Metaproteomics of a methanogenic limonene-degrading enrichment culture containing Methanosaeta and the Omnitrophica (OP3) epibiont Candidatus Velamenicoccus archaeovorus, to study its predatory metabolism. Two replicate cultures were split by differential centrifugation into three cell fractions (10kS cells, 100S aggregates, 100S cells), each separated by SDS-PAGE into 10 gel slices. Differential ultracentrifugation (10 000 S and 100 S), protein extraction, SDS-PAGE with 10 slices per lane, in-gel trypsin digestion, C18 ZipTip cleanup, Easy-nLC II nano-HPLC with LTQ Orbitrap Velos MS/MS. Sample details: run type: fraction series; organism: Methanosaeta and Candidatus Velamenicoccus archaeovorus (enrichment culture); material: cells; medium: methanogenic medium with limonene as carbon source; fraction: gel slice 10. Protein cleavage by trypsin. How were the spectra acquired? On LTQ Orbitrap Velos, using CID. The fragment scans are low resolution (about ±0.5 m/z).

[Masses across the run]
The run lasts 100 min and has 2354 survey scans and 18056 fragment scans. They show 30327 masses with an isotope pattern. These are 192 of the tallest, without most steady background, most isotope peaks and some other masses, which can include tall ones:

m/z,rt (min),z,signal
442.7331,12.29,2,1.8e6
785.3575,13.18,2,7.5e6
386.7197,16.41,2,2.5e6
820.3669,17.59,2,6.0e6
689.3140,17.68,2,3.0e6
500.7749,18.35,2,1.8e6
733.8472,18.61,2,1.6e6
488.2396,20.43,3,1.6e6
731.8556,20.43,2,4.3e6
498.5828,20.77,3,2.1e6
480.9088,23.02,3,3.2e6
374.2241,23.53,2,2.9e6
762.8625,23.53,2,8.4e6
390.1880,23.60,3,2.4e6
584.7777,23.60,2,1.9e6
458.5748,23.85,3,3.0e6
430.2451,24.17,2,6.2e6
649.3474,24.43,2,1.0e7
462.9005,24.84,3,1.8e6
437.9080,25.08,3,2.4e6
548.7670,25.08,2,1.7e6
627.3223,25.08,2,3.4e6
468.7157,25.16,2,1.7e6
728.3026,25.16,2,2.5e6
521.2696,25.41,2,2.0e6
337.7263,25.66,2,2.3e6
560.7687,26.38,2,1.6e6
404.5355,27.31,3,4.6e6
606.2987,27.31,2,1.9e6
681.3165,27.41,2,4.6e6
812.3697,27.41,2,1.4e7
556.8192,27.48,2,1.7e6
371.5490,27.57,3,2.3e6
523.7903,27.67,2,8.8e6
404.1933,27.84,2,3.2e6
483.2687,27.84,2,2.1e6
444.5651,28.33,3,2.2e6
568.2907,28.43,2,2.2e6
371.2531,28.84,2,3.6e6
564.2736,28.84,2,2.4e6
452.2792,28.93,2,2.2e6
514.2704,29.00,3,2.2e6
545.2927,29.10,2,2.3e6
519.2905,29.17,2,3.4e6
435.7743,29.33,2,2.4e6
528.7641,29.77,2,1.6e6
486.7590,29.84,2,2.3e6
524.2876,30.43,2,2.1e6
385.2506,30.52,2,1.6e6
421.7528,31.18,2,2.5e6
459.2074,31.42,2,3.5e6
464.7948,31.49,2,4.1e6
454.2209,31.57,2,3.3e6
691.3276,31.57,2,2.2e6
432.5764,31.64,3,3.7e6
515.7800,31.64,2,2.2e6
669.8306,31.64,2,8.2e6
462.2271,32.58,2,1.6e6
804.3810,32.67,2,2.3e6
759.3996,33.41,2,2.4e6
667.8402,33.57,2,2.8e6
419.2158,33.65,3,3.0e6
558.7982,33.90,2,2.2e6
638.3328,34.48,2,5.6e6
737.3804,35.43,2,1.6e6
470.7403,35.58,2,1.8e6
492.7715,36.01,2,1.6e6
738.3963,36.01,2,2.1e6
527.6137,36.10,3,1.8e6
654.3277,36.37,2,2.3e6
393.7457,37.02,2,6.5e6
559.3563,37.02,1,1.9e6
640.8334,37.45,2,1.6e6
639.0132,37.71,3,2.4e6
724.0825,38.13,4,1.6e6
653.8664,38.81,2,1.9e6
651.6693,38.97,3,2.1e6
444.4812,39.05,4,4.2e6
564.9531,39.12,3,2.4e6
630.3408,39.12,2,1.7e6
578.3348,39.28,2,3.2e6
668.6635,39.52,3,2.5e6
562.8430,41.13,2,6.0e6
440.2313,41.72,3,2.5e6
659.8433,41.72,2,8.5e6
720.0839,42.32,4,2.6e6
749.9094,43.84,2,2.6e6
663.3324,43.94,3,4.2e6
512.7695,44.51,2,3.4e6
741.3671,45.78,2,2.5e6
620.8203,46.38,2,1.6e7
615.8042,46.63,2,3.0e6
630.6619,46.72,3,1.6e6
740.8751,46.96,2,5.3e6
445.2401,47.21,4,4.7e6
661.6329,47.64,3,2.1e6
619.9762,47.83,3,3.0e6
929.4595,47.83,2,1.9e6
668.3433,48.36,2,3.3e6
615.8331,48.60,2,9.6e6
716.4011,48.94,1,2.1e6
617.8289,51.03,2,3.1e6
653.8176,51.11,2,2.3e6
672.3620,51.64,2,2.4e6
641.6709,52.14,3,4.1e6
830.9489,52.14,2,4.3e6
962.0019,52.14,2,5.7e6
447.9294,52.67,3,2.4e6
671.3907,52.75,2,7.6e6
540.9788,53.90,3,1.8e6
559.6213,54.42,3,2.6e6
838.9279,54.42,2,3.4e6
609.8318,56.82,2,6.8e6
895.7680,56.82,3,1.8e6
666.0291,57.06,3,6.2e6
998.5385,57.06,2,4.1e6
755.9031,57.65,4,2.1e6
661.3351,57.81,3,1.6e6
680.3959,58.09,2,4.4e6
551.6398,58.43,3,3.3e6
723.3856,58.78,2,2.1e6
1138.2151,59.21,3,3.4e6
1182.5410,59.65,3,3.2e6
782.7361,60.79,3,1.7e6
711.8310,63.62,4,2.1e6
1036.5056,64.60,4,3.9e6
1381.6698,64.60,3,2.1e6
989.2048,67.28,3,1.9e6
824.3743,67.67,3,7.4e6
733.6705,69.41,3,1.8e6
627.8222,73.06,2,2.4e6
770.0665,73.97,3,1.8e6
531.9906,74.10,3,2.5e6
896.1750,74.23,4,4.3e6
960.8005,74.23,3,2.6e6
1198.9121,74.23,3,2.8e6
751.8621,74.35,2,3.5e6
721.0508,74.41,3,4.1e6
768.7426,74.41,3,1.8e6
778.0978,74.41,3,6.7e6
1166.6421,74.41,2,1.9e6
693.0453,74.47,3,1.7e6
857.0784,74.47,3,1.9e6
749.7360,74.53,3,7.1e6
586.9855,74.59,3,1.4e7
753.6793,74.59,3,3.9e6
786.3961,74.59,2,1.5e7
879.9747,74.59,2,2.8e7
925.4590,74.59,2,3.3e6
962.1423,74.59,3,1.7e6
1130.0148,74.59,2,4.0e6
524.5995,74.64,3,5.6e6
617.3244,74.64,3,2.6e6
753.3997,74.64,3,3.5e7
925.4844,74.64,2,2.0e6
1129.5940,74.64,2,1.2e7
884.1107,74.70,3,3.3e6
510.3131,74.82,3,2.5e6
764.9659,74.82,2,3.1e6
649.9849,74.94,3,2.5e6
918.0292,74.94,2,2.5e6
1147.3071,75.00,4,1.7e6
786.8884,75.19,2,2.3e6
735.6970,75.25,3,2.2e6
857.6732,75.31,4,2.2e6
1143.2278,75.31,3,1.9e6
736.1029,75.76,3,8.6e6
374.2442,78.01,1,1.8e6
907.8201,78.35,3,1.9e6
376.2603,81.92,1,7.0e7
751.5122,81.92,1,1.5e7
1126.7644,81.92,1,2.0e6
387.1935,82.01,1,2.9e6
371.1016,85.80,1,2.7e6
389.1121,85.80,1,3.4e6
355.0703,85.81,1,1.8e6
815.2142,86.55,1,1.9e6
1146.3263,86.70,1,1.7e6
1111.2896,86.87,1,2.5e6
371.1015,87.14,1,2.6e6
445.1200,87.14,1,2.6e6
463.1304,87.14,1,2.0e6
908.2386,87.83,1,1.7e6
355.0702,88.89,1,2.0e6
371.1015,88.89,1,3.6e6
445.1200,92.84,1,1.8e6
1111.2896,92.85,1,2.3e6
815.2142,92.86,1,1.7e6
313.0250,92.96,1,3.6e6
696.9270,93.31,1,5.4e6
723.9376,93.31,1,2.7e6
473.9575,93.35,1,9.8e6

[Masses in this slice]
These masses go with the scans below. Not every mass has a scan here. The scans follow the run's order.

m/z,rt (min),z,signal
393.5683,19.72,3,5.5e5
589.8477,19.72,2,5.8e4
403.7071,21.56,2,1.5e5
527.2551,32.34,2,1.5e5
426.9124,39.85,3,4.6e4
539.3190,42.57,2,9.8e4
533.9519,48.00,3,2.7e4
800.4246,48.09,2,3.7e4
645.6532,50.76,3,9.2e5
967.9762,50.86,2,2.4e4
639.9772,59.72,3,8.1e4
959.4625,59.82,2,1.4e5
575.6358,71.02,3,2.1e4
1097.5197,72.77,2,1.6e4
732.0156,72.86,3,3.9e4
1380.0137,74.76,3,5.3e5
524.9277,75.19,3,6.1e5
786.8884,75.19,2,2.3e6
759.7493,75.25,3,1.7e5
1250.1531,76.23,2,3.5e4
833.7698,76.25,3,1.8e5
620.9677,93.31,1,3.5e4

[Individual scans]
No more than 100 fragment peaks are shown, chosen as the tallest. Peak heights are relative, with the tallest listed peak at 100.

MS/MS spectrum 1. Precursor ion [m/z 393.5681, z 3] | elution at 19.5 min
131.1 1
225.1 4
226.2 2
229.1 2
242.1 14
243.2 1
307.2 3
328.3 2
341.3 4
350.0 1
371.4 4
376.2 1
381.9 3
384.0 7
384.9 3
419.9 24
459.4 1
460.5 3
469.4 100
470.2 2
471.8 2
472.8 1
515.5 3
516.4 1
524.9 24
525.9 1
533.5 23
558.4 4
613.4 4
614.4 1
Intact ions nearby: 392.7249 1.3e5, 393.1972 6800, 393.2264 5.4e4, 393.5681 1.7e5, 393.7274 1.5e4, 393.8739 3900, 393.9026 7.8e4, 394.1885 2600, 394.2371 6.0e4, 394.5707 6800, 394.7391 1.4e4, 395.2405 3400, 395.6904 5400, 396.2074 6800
Labelled peaks:
| m/z | ion |
|---|---|
| 613.4 | y6 |
| 307.2 | y6(2+) |
| 371.4 | y7(2+) +K |
| 419.9 | y8(2+) +P |
| 469.4 | y9(2+) +V |
| 533.5 | y10(2+) +Q |
| 242.1 | b2 +IQ |
| 341.3 | b3 +V |
| 225.1 | b2-17 |
| 614.4 | y6 isotope |
Potential peptides:
1. IQVPKPSNAPK 0.99

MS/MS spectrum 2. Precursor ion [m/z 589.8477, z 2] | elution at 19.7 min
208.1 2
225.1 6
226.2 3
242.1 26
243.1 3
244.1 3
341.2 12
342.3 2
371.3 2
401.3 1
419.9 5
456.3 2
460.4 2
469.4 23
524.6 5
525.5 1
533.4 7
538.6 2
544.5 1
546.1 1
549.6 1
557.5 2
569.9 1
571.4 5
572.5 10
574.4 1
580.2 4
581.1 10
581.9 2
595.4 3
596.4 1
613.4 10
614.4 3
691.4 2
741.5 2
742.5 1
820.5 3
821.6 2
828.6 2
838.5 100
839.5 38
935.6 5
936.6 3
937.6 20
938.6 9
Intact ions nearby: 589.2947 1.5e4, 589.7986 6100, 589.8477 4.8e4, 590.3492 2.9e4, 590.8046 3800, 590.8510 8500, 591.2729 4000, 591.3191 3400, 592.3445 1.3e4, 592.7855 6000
Same neutral mass as scan 1, in a different charge state and at about the same time. The peaks in common include scan 1's b2, b3, y6, y8(2+), y9(2+) and y10(2+).
Labelled peaks:
| m/z | ion |
|---|---|
| 613.4 | y6 |
| 741.5 | y7 +K |
| 838.5 | y8 +P |
| 419.9 | y8(2+) |
| 937.6 | y9 +V |
| 469.4 | y9(2+) |
| 533.4 | y10(2+) +Q |
| 242.1 | b2 +IQ |
| 341.2 | b3 +V |
| 935.6 | b9 |
| 595.4 | y6-18 |
| 820.5 | y8-18 |
| 225.1 | b2-17 |
| 581.1 | precursor-18(2+) |
| 614.4 | y6 isotope |
| 742.5 | y7 isotope |
| 839.5 | y8 isotope |
| 936.6 | b9 isotope |
| 938.6 | y9 isotope |
Potential peptides:
1. IQVPKPSNAPK 0.99

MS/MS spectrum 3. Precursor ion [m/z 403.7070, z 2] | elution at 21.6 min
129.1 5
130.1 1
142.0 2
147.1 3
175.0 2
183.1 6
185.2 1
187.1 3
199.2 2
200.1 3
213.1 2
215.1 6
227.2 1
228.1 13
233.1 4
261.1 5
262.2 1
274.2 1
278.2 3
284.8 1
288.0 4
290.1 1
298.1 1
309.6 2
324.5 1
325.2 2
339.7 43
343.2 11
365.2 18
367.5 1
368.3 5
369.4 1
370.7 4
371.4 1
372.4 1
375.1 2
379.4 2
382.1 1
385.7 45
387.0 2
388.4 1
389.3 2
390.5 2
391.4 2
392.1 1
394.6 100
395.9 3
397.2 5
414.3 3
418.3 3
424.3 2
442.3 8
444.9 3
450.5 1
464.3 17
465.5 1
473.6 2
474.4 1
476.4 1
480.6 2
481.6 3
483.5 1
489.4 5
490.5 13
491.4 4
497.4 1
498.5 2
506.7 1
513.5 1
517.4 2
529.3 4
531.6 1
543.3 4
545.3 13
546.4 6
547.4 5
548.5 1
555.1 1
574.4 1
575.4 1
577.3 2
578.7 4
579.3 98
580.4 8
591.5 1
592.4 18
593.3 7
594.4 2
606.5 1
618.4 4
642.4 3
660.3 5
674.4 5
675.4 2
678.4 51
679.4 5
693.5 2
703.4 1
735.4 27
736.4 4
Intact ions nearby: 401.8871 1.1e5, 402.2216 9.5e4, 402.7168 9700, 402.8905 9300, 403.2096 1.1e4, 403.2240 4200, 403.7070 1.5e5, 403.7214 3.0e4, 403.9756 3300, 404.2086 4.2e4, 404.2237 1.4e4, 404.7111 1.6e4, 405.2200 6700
Labelled peaks:
| m/z | ion |
|---|---|
| 147.1 | y1 +K |
| 278.2 | y2 +M |
| 365.2 | y3 +S |
| 464.3 | y4 +V |
| 579.3 | y5 +D |
| 678.4 | y6 +V |
| 339.7 | y6(2+) |
| 735.4 | y7 +G |
| 368.3 | y7(2+) |
| 129.1 | b2 +AG |
| 228.1 | b3 +V |
| 343.2 | b4 +D |
| 442.3 | b5 +V |
| 529.3 | b6 +S |
| 261.1 | y2-17 |
| 642.4 | b7-18 |
| 200.1 | a3 |
| 414.3 | a5 |
| 394.6 | precursor-18(2+) |
| 580.4 | y5 isotope |
| 679.4 | y6 isotope |
| 736.4 | y7 isotope |
Potential peptides:
1. AGVDVSMK 0.99

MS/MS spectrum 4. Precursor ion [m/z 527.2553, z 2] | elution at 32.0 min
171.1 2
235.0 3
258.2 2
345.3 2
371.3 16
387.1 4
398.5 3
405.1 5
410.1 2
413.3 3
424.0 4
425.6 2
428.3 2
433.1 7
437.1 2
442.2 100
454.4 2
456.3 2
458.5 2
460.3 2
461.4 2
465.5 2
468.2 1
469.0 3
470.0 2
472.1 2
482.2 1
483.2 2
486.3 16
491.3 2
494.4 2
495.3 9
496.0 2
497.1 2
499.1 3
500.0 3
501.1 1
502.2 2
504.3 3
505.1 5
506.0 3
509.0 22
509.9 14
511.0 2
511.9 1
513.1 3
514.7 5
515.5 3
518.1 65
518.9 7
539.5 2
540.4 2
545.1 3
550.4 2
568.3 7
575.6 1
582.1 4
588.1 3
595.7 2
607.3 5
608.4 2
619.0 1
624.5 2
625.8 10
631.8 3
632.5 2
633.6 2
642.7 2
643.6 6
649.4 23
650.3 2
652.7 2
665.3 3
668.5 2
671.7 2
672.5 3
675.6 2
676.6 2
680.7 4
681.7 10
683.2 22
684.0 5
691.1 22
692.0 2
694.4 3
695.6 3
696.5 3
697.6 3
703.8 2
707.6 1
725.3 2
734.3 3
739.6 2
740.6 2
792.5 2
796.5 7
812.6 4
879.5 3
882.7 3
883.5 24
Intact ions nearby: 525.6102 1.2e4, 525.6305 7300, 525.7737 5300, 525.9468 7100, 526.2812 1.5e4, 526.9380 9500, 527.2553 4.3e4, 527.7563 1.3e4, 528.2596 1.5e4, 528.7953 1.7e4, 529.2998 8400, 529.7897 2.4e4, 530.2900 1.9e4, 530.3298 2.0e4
Labelled peaks:
| m/z | ion |
|---|---|
| 371.3 | y3 +PVR |
| 486.3 | y4 +D |
| 649.4 | y5 +Y |
| 796.5 | y6 +M(+15.99) |
| 883.5 | y7 +S |
| 442.2 | y7(2+) |
| 171.1 | b2 +GI |
| 258.2 | b3 +S |
| 405.1 | b4 +M(+15.99) |
| 568.3 | b5 +Y |
| 683.2 | b6 +D |
| 879.5 | b8 +PV |
| 665.3 | b6-18 |
| 518.1 | precursor-18(2+) |
| 650.3 | y5 isotope |
| 684.0 | b6 isotope |
Potential peptides:
1. GISM(+15.99)YDPVR 0.99

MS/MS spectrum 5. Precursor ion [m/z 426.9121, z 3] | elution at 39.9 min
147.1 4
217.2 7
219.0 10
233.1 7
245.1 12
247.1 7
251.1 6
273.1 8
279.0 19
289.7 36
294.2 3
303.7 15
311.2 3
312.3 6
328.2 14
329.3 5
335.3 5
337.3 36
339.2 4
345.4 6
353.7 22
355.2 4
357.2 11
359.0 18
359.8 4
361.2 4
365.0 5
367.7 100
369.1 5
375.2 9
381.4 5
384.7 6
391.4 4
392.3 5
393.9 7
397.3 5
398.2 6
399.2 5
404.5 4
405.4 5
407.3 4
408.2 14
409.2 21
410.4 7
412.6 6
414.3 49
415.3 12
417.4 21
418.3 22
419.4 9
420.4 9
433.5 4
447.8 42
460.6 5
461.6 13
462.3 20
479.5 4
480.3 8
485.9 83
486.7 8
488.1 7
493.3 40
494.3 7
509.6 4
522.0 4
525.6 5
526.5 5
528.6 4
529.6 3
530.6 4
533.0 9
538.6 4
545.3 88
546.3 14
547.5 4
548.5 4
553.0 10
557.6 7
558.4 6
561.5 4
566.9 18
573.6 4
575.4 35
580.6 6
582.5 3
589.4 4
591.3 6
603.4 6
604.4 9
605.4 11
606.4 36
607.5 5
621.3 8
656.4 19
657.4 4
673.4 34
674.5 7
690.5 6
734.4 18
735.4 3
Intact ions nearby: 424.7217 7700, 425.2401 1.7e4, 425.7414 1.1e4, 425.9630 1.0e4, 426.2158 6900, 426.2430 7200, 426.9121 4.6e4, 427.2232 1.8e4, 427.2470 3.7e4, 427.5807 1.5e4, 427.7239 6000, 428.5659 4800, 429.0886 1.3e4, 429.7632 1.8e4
Labelled peaks:
| m/z | ion |
|---|---|
| 147.1 | y1 +K |
| 357.2 | y3 +PI |
| 414.3 | y4 +G |
| 545.3 | y5 +M |
| 273.1 | y5(2+) |
| 673.4 | y6 +Q |
| 337.3 | y6(2+) |
| 251.1 | b2 +IH |
| 493.3 | b4 +EI |
| 606.4 | b5 +I |
| 303.7 | b5(2+) |
| 734.4 | b6 +Q |
| 367.7 | b6(2+) |
| 461.6 | b8(2+) +MG |
| 566.9 | b10(2+) +PI |
| 656.4 | y6-17 |
| 415.3 | y4 isotope |
| 494.3 | b4 isotope |
| 546.3 | y5 isotope |
| 607.5 | b5 isotope |
| 657.4 | y6-17 isotope |
| 674.5 | y6 isotope |
| 735.4 | b6 isotope |
Potential peptides:
1. IHEIIQMGPIK 0.99

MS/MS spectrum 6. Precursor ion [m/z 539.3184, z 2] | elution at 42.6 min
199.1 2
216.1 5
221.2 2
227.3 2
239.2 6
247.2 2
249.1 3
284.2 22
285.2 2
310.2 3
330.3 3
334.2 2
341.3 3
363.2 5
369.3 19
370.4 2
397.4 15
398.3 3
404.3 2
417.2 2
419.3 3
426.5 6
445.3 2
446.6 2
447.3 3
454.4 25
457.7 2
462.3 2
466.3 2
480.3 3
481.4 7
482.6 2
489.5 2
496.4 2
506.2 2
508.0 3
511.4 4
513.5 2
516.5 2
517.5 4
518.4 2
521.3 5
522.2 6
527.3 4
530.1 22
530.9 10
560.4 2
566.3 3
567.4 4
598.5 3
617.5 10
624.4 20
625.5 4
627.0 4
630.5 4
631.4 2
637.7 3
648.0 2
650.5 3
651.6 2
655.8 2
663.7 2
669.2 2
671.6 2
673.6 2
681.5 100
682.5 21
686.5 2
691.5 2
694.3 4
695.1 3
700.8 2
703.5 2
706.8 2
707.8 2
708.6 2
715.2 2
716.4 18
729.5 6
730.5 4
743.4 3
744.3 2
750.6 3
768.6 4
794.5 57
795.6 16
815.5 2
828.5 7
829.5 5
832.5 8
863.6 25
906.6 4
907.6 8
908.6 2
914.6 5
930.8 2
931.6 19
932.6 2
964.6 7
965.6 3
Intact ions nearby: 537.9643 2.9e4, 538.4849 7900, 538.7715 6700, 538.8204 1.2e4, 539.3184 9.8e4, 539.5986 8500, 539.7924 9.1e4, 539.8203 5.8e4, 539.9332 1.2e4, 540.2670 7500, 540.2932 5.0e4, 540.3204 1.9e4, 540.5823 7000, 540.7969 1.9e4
Labelled peaks:
| m/z | ion |
|---|---|
| 310.2 | y2 +YK |
| 480.3 | y4 +GI |
| 567.4 | y5 +S |
| 624.4 | y6 +G |
| 681.5 | y7 +G |
| 794.5 | y8 +I |
| 907.6 | y9 +I |
| 964.6 | y10 +G |
| 397.4 | b4 |
| 454.4 | b5 +G |
| 511.4 | b6 +G |
| 598.5 | b7 +S |
| 768.6 | b9 +GI |
| 931.6 | b10 +Y |
| 750.6 | b9-18 |
| 369.3 | a4 |
| 284.2 | b3 or y5(2+) |
| 398.3 | b4 isotope |
| 625.5 | y6 isotope |
| 682.5 | y7 isotope |
| 795.6 | y8 isotope |
| 908.6 | y9 isotope |
| 932.6 | b10 isotope |
| 965.6 | y10 isotope |
Potential peptides:
1. IGIIGGSGIYK 0.99

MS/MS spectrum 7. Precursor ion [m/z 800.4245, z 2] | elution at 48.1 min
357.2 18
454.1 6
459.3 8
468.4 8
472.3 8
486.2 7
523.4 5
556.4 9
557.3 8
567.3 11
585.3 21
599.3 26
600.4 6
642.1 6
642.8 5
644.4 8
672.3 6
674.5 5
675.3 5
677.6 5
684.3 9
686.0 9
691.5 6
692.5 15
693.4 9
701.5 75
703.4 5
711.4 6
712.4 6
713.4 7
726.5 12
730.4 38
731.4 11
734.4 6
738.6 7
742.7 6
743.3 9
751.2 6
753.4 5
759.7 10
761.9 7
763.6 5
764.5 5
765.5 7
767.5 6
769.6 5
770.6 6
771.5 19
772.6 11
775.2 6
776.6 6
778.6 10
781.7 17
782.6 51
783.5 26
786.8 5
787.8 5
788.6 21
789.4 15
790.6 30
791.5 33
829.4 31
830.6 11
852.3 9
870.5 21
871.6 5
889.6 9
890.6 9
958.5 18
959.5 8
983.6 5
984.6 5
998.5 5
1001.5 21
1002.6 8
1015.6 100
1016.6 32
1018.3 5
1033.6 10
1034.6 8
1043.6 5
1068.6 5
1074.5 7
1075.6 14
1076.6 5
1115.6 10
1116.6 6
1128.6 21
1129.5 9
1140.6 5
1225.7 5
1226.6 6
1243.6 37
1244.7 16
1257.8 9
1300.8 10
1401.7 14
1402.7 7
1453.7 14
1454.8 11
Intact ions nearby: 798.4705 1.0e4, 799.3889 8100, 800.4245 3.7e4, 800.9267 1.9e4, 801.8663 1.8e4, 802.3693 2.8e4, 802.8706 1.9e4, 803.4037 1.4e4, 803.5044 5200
Labelled peaks:
| m/z | ion |
|---|---|
| 599.3 | y5 |
| 730.4 | y6 +M |
| 829.4 | y7 +V |
| 958.5 | y8 +E |
| 1015.6 | y9 +G |
| 1128.6 | y10 +I |
| 1243.6 | y11 +D |
| 1300.8 | y12 +G |
| 1401.7 | y13 +T |
| 701.5 | y13(2+) |
| 472.3 | b5 |
| 585.3 | b6 +I |
| 771.5 | b8 +GE |
| 870.5 | b9 +V |
| 1001.5 | b10 +M |
| 1115.6 | b11 +N |
| 1453.7 | b14 +QPI |
| 468.4 | y4-17 |
| 713.4 | y6-17 |
| 998.5 | y9-17 |
| 692.5 | y13-18(2+) |
| 454.1 | b5-18 |
| 567.3 | b6-18 |
| 753.4 | b8-18 |
| 743.3 | a8 |
| 357.2 | y3 or b4 |
| 791.5 | precursor-18(2+) |
| 600.4 | y5 isotope |
| 731.4 | y6 isotope |
| 772.6 | b8 isotope |
| 830.6 | y7 isotope |
| 871.6 | b9 isotope |
| 959.5 | y8 isotope |
| 1002.6 | b10 isotope |
| 1016.6 | y9 isotope |
| 1116.6 | b11 isotope |
| 1129.5 | y10 isotope |
| 1244.7 | y11 isotope |
| 1402.7 | y13 isotope |
| 1454.8 | b14 isotope |
Potential peptides:
1. VVTGDIGEVMNQPIK 0.99

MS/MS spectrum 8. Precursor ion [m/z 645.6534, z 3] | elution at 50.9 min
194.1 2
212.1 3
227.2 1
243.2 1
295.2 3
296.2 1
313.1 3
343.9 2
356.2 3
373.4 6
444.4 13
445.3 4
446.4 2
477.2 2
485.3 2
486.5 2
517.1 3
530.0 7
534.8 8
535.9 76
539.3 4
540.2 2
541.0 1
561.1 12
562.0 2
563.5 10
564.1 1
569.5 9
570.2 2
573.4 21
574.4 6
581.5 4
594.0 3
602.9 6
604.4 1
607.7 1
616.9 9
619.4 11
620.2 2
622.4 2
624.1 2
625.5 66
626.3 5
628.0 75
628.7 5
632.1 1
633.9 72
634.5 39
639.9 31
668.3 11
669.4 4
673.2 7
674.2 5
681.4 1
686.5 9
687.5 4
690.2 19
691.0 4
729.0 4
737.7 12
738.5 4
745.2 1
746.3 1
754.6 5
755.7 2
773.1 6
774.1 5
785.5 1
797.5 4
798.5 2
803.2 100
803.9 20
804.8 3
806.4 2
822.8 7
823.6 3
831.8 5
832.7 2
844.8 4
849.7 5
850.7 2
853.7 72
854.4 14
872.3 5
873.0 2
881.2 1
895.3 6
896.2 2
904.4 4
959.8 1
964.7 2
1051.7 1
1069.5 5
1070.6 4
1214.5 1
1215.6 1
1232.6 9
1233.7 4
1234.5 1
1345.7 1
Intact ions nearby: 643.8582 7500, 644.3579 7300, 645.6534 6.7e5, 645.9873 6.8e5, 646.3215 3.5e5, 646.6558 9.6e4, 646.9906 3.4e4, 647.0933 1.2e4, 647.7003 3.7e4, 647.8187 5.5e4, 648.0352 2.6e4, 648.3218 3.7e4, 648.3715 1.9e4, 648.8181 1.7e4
Labelled peaks:
| m/z | ion |
|---|---|
| 373.4 | y3 +VVR |
| 444.4 | y4 +A |
| 573.4 | y5 +E |
| 686.5 | y6 +L |
| 849.7 | y7 +Y |
| 561.1 | y9(2+) +RD |
| 690.2 | y11(2+) +EE |
| 754.6 | y12(2+) +E |
| 803.2 | y13(2+) +P |
| 535.9 | y13(3+) |
| 853.7 | y14(2+) +T |
| 569.5 | y14(3+) |
| 486.5 | b8(2+) |
| 563.5 | y14-18(3+) |
| 539.3 | b5-18 |
| 668.3 | b6-18 |
| 797.5 | b7-18 |
| 534.8 | b9-18(2+) |
| 737.7 | b12-18(2+) |
| 625.5 | b10(2+) or y10(2+) |
| 1232.6 | b10-17 or y10-17 |
| 639.9 | precursor-18(3+) |
| 445.3 | y4 isotope |
| 574.4 | y5 isotope |
| 687.5 | y6 isotope |
| 850.7 | y7 isotope |
Potential peptides:
1. QTTPEEERDYLEAVVR 0.99

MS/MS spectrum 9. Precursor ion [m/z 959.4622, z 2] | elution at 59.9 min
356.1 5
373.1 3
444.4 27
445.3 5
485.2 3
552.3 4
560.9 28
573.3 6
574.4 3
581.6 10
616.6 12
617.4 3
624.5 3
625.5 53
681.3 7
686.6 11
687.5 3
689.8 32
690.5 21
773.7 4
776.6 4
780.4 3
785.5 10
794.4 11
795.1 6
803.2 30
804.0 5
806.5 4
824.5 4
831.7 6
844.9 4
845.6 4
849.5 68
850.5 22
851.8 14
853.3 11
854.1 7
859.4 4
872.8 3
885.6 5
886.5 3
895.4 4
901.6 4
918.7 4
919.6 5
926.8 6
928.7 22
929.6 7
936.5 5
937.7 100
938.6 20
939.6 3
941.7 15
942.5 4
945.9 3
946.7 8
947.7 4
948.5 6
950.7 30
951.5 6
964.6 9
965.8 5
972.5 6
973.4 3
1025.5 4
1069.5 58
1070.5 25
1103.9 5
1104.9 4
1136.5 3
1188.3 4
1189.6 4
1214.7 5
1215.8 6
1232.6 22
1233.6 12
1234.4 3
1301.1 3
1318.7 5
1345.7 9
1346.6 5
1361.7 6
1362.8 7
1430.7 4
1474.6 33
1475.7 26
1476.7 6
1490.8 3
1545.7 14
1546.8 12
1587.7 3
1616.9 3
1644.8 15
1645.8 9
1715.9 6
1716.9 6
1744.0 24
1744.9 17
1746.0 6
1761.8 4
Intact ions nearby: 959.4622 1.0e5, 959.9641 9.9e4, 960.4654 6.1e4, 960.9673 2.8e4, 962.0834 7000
Against scan 8, the neutral mass is about 17.03 Da lighter. The peaks in common include that scan's y3, y4, y5, y6, y7, y9(2+), y11(2+) and y13(2+).
Labelled peaks:
| m/z | ion |
|---|---|
| 373.1 | y3 +VVR |
| 444.4 | y4 +A |
| 573.3 | y5 +E |
| 686.6 | y6 +L |
| 849.5 | y7 +Y |
| 964.6 | y8 +D |
| 560.9 | y9(2+) +R |
| 625.5 | y10(2+) +E |
| 689.8 | y11(2+) +E |
| 803.2 | y13(2+) +PE |
| 1069.5 | b9 |
| 1345.7 | b11 +YL |
| 1474.6 | b12 +E |
| 1545.7 | b13 +A |
| 1644.8 | b14 +V |
| 1361.7 | y11-17 |
| 1490.8 | y12-17 |
| 1587.7 | y13-17 |
| 780.4 | b7-18 |
| 1232.6 | y10-17 or b10 |
| 950.7 | precursor-18(2+) |
| 445.3 | y4 isotope |
| 687.5 | y6 isotope |
| 850.5 | y7 isotope |
| 1070.5 | b9 isotope |
| 1346.6 | b11 isotope |
| 1362.8 | y11-17 isotope |
| 1475.7 | b12 isotope |
| 1546.8 | b13 isotope |
| 1645.8 | b14 isotope |
Potential peptides:
1. (-17.03)-QTTPEEERDYLEAVVR 0.99

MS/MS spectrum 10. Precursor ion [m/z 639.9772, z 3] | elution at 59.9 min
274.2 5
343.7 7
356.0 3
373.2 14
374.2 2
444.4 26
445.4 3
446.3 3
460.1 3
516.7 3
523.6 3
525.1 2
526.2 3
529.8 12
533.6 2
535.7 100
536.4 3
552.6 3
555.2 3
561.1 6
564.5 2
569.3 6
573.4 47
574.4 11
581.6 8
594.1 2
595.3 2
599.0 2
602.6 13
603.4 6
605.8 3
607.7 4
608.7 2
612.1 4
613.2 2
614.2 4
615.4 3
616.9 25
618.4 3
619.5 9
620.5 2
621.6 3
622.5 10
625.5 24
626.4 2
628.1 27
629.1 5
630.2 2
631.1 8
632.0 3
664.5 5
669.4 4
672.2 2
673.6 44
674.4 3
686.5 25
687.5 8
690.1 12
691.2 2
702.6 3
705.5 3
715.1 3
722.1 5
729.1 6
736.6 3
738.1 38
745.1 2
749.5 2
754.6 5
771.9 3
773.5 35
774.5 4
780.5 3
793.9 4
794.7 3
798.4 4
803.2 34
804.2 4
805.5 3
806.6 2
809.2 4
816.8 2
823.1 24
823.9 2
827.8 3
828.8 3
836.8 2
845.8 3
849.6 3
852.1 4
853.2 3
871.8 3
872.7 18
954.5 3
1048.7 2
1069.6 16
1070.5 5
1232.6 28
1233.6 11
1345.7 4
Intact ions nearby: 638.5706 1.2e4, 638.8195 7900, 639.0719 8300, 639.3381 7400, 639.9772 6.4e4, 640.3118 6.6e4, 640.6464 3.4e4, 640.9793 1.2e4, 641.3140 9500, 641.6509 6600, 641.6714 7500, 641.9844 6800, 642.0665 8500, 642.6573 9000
Same neutral mass as scan 9, in a different charge state and at about the same time. Recurring here: that scan's y3, y4, y5, y6, y7, y10(2+), y11(2+) and y13(2+).
Labelled peaks:
| m/z | ion |
|---|---|
| 274.2 | y2 +VR |
| 373.2 | y3 +V |
| 444.4 | y4 +A |
| 573.4 | y5 +E |
| 686.5 | y6 +L |
| 849.6 | y7 +Y |
| 625.5 | y10(2+) +ERD |
| 690.1 | y11(2+) +E |
| 803.2 | y13(2+) +PE |
| 798.4 | b7 |
| 954.5 | b8 +R |
| 1069.6 | b9 +D |
| 1232.6 | b10 +Y |
| 1345.7 | b11 +L |
| 673.6 | b11(2+) |
| 738.1 | b12(2+) +E |
| 773.5 | b13(2+) +A |
| 823.1 | b14(2+) +V |
| 872.7 | b15(2+) +V |
| 374.2 | y3 isotope |
| 445.4 | y4 isotope |
| 574.4 | y5 isotope |
| 687.5 | y6 isotope |
| 1070.5 | b9 isotope |
| 1233.6 | b10 isotope |
Potential peptides:
1. (-17.03)-QTTPEEERDYLEAVVR 0.99

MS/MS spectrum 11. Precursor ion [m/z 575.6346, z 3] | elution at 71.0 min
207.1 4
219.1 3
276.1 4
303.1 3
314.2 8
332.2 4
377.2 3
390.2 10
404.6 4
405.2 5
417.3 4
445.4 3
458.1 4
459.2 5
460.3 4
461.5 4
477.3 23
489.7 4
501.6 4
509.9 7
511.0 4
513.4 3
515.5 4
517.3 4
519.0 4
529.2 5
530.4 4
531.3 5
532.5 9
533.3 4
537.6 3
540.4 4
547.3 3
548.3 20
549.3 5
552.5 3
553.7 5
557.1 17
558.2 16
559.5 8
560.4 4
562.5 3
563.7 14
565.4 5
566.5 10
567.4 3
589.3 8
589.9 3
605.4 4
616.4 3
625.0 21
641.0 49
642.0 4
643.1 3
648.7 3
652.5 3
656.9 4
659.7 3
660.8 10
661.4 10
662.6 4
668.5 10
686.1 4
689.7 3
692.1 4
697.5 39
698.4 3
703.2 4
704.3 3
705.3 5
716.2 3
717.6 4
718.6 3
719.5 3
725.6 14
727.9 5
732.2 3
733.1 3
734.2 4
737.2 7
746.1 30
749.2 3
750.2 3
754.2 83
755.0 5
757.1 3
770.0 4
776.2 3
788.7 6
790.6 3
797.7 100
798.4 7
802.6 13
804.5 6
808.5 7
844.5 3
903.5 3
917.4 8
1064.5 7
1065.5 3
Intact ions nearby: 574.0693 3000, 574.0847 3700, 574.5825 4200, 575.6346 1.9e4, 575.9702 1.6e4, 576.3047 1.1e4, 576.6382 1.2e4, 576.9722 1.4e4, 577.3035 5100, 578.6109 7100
Labelled peaks:
| m/z | ion |
|---|---|
| 303.1 | y2 +QR |
| 390.2 | y3 +S |
| 477.3 | y4 +S |
| 548.3 | y5 +A |
| 661.4 | y6 +L |
| 808.5 | y7 +F |
| 660.8 | y13(2+) |
| 746.1 | y15(2+) +GI |
| 405.2 | b4 |
| 705.3 | b8 |
| 804.5 | b9 +V |
| 917.4 | b10 +L |
| 1064.5 | b11 +F |
| 589.3 | b12(2+) +L |
| 625.0 | b13(2+) +A |
| 668.5 | b14(2+) +S |
| 207.1 | a2 |
| 549.3 | y5 isotope |
| 662.6 | y6 isotope |
| 1065.5 | b11 isotope |
Potential peptides:
1. SFGIGADGVLFLASSQR 0.99

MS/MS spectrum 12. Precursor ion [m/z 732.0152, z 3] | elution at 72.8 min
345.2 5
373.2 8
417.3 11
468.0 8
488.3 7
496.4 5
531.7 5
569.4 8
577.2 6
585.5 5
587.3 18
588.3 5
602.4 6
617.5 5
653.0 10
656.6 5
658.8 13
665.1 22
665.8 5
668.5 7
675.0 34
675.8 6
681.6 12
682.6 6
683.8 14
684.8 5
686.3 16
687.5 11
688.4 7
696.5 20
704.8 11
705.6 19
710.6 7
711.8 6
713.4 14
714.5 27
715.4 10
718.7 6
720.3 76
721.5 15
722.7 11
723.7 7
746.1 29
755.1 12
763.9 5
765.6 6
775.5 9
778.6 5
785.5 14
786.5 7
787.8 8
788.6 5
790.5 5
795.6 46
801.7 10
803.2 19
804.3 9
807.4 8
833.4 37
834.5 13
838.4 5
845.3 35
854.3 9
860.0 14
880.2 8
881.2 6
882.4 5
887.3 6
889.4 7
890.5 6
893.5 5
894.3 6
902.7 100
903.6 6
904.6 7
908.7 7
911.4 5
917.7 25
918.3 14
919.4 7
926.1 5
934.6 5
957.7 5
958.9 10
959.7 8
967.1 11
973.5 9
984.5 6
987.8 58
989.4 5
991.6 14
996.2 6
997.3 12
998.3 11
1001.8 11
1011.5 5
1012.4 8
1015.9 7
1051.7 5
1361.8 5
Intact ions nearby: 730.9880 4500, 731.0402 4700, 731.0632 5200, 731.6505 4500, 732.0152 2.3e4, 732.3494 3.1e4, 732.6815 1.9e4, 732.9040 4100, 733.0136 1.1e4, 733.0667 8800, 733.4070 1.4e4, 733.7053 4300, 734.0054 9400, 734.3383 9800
Labelled peaks:
| m/z | ion |
|---|---|
| 833.4 | y7 |
| 417.3 | y7(2+) |
| 934.6 | y8 +T |
| 468.0 | y8(2+) |
| 991.6 | y9 +G |
| 705.6 | y13(2+) |
| 755.1 | y14(2+) +V |
| 854.3 | y16(2+) +VV |
| 373.2 | b4 |
| 488.3 | b5 +D |
| 587.3 | b6 +V |
| 686.3 | b7 +V |
| 785.5 | b8 +V |
| 1361.8 | b14 |
| 681.6 | b14(2+) |
| 653.0 | y12-18(2+) |
| 696.5 | y13-18(2+) |
| 746.1 | y14-18(2+) |
| 795.6 | y15-18(2+) |
| 845.3 | y16-18(2+) |
| 902.7 | y17-18(2+) |
| 987.8 | y19-18(2+) |
| 569.4 | b6-18 |
| 668.5 | b7-18 |
| 588.3 | b6 isotope |
| 786.5 | b8 isotope |
| 834.5 | y7 isotope |
Potential peptides:
1. DSGLDVVVSEMAGTPNFEQAK 0.99

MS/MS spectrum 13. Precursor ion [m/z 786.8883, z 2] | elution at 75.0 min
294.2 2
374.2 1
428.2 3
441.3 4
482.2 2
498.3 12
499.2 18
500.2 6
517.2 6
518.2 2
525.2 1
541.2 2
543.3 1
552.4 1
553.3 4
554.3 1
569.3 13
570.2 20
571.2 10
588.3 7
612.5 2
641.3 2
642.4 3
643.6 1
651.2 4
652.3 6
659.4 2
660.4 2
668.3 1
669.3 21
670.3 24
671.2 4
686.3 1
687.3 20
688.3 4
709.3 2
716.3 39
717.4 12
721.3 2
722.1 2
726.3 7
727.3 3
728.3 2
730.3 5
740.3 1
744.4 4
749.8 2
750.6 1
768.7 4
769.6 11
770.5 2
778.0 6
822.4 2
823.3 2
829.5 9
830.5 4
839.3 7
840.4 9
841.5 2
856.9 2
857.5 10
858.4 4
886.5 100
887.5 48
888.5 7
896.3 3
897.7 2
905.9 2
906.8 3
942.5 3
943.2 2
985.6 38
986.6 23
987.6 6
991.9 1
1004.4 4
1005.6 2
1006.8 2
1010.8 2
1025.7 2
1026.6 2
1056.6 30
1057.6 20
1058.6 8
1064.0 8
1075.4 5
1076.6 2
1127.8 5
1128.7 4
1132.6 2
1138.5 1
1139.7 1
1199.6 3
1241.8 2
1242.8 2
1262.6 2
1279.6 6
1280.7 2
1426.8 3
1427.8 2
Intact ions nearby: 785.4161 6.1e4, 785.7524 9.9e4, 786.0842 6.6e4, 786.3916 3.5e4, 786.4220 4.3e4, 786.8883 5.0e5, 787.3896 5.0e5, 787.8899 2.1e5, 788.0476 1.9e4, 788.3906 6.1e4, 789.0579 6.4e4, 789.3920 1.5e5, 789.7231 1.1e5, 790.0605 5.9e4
Labelled peaks:
| m/z | ion |
|---|---|
| 294.2 | y2 +FK |
| 441.3 | y3 +F |
| 498.3 | y4 +G |
| 569.3 | y5 +A |
| 716.3 | y6 +F |
| 829.5 | y7 +I |
| 886.5 | y8 +G |
| 985.6 | y9 +V |
| 1056.6 | y10 +A |
| 1127.8 | y11 +A |
| 517.2 | b5 |
| 588.3 | b6 +A |
| 687.3 | b7 +V |
| 744.4 | b8 +G |
| 857.5 | b9 +I |
| 1004.4 | b10 +F |
| 1075.4 | b11 +A |
| 1132.6 | b12 +G |
| 1279.6 | b13 +F |
| 428.2 | b4-18 |
| 499.2 | b5-18 |
| 570.2 | b6-18 |
| 669.3 | b7-18 |
| 670.3 | b7-17 |
| 726.3 | b8-18 |
| 839.3 | b9-18 |
| 840.4 | b9-17 |
| 1262.6 | b13-17 |
| 778.0 | precursor-18(2+) |
| 518.2 | b5 isotope |
| 671.2 | b7-17 isotope |
| 688.3 | b7 isotope |
| 717.4 | y6 isotope |
| 830.5 | y7 isotope |
| 841.5 | b9-17 isotope |
| 858.4 | b9 isotope |
| 887.5 | y8 isotope |
| 986.6 | y9 isotope |
| 1005.6 | b10 isotope |
| 1057.6 | y10 isotope |
| 1076.6 | b11 isotope |
| 1128.7 | y11 isotope |
| 1280.7 | b13 isotope |
Potential peptides:
1. ESN(+0.98)NAAVGIFAGFFK 0.60
2. ESNN(+0.98)AAVGIFAGFFK 0.35

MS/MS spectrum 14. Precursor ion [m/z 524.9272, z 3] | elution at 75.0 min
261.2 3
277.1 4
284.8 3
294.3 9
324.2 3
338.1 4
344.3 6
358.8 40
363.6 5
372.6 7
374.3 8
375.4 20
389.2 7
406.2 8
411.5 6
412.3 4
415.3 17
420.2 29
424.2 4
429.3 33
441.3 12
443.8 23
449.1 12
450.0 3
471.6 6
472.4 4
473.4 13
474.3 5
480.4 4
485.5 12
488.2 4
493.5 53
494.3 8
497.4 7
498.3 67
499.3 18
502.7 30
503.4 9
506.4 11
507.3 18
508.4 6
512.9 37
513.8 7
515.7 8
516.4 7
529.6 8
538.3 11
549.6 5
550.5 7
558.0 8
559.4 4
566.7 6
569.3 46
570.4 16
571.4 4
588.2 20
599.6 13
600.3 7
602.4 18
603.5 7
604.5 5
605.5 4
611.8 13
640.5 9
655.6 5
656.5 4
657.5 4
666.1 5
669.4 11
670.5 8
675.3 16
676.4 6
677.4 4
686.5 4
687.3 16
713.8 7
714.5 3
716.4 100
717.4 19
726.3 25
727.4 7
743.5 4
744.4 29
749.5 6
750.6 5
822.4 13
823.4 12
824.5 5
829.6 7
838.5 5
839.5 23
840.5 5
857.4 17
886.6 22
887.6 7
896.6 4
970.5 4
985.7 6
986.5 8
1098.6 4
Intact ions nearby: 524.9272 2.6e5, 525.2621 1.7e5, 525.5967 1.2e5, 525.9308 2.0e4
Labelled peaks:
| m/z | ion |
|---|---|
| 294.3 | y2 +FK |
| 441.3 | y3 +F |
| 498.3 | y4 +G |
| 569.3 | y5 +A |
| 716.4 | y6 +F |
| 358.8 | y6(2+) |
| 829.6 | y7 +I |
| 415.3 | y7(2+) |
| 886.6 | y8 +G |
| 443.8 | y8(2+) |
| 985.7 | y9 +V |
| 493.5 | y9(2+) |
| 588.2 | b6 |
| 687.3 | b7 +V |
| 744.4 | b8 +G |
| 857.4 | b9 +I |
| 429.3 | b9(2+) |
| 502.7 | b10(2+) +F |
| 538.3 | b11(2+) +A |
| 640.5 | b13(2+) +GF |
| 277.1 | y2-17 |
| 424.2 | y3-17 |
| 669.4 | b7-18 |
| 726.3 | b8-18 |
| 839.5 | b9-18 |
| 420.2 | b9-18(2+) |
| 499.3 | y4 isotope |
| 570.4 | y5 isotope |
| 717.4 | y6 isotope |
| 727.4 | b8-18 isotope |
| 840.5 | b9-18 isotope |
| 887.6 | y8 isotope |
Potential peptides:
1. ESNN(+0.98)AAVGIFAGFFK 0.50
2. ESN(+0.98)NAAVGIFAGFFK 0.45

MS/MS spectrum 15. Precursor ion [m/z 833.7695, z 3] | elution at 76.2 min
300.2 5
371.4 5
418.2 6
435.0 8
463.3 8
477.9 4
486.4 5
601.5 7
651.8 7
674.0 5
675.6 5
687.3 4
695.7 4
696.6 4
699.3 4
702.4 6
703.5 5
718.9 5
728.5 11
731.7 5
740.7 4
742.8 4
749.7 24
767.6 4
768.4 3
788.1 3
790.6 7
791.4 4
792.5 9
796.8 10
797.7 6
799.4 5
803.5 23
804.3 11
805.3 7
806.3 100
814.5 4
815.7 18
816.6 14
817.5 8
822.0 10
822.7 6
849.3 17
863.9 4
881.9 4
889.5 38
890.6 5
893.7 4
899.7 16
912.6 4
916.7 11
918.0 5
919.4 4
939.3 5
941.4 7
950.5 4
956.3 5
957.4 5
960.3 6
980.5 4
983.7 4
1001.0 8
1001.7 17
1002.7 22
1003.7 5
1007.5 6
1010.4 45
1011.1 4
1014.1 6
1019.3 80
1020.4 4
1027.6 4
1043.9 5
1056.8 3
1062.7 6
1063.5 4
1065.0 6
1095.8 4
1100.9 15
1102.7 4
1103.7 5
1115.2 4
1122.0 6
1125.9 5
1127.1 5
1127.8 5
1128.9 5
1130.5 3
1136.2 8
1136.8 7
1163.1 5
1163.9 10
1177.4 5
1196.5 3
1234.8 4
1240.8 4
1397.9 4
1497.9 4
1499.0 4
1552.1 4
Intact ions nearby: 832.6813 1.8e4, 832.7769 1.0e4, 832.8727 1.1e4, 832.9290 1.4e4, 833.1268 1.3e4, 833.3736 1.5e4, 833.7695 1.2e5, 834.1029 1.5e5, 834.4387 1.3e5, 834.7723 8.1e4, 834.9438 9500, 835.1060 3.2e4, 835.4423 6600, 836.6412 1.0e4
Labelled peaks:
| m/z | ion |
|---|---|
| 371.4 | y3 +PVR |
| 486.4 | y4 +D |
| 601.5 | y5 +D |
| 702.4 | y6 +T |
| 803.5 | y7 +T |
| 916.7 | y8 +L |
| 1102.7 | y9 +W |
| 1497.9 | y13 |
| 749.7 | y13(2+) |
| 806.3 | y14(2+) +L |
| 1019.3 | y18(2+) |
| 1100.9 | y19(2+) +Y |
| 1136.2 | y20(2+) +A |
| 300.2 | b3 +DIA |
| 463.3 | b4 +Y |
| 790.6 | b7 +PVM |
| 889.5 | b8 +V |
| 1002.7 | b9 +L |
| 1397.9 | b13 |
| 792.5 | b14(2+) +W |
| 849.3 | b15(2+) +L |
| 899.7 | b16(2+) +T |
| 1010.4 | y18-18(2+) |
| 804.3 | y7 isotope |
| 890.6 | b8 isotope |
| 1003.7 | b9 isotope |
| 1499.0 | y13 isotope |
Potential peptides:
1. DIAYPVMVLPINAWLTTDDPVR 0.99

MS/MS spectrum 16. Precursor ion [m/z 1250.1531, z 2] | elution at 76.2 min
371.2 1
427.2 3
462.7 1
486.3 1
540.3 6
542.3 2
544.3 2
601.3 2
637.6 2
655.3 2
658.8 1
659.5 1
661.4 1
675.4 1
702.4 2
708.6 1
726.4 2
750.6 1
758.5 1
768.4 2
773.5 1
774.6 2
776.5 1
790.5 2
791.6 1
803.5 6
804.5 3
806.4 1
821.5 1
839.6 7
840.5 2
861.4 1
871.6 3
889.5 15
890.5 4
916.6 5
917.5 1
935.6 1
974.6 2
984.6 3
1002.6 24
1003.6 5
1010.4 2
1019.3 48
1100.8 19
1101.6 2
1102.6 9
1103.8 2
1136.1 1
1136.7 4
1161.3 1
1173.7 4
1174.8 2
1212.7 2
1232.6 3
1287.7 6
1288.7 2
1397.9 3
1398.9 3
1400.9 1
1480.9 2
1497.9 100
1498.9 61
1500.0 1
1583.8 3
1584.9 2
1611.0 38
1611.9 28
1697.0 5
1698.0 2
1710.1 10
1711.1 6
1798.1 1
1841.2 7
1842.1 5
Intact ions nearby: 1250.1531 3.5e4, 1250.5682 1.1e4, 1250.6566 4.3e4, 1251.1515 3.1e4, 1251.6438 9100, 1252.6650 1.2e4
Same neutral mass as scan 15, in a different charge state and at about the same time. Shared peaks include scan 15's y5, y6, y7, y8, y9, y13, y18(2+) and y19(2+).
Labelled peaks:
| m/z | ion |
|---|---|
| 601.3 | y5 |
| 702.4 | y6 +T |
| 803.5 | y7 +T |
| 916.6 | y8 +L |
| 1102.6 | y9 +W |
| 1173.7 | y10 +A |
| 1287.7 | y11 +N |
| 1497.9 | y13 +PI |
| 1611.0 | y14 +L |
| 1710.1 | y15 +V |
| 1841.2 | y16 +M |
| 1019.3 | y18(2+) +PV |
| 1100.8 | y19(2+) +Y |
| 659.5 | b6 |
| 790.5 | b7 +M |
| 889.5 | b8 +V |
| 1002.6 | b9 +L |
| 1212.7 | b11 +PI |
| 1397.9 | b13 +NA |
| 1583.8 | b14 +W |
| 1697.0 | b15 +L |
| 1798.1 | b16 +T |
| 542.3 | b5-18 |
| 871.6 | b8-18 |
| 984.6 | b9-18 |
| 791.6 | b7 isotope |
| 804.5 | y7 isotope |
| 890.5 | b8 isotope |
| 917.5 | y8 isotope |
| 1003.6 | b9 isotope |
| 1103.8 | y9 isotope |
| 1174.8 | y10 isotope |
| 1288.7 | y11 isotope |
| 1398.9 | b13 isotope |
| 1498.9 | y13 isotope |
| 1584.9 | b14 isotope |
| 1611.9 | y14 isotope |
| 1698.0 | b15 isotope |
| 1711.1 | y15 isotope |
| 1842.1 | y16 isotope |
Potential peptides:
1. DIAYPVMVLPINAWLTTDDPVR 0.99

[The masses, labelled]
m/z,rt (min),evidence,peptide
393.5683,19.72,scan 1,IQVPKPSNAPK
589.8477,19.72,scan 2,IQVPKPSNAPK
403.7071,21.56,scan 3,AGVDVSMK
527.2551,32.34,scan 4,GISM(+15.99)YDPVR
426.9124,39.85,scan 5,IHEIIQMGPIK
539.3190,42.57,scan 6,IGIIGGSGIYK
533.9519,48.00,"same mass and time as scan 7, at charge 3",VVTGDIGEVMNQPIK
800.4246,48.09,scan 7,VVTGDIGEVMNQPIK
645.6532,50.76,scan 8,QTTPEEERDYLEAVVR
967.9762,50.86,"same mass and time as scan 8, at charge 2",QTTPEEERDYLEAVVR
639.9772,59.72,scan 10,(-17.03)-QTTPEEERDYLEAVVR
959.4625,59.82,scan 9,(-17.03)-QTTPEEERDYLEAVVR
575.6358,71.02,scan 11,SFGIGADGVLFLASSQR
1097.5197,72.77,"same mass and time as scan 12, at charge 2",DSGLDVVVSEMAGTPNFEQAK
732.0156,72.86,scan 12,DSGLDVVVSEMAGTPNFEQAK
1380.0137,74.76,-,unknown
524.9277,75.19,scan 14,ESNN(+0.98)AAVGIFAGFFK (site uncertain)
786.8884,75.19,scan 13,ESN(+0.98)NAAVGIFAGFFK (site uncertain)
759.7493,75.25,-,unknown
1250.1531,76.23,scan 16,DIAYPVMVLPINAWLTTDDPVR
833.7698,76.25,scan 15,DIAYPVMVLPINAWLTTDDPVR
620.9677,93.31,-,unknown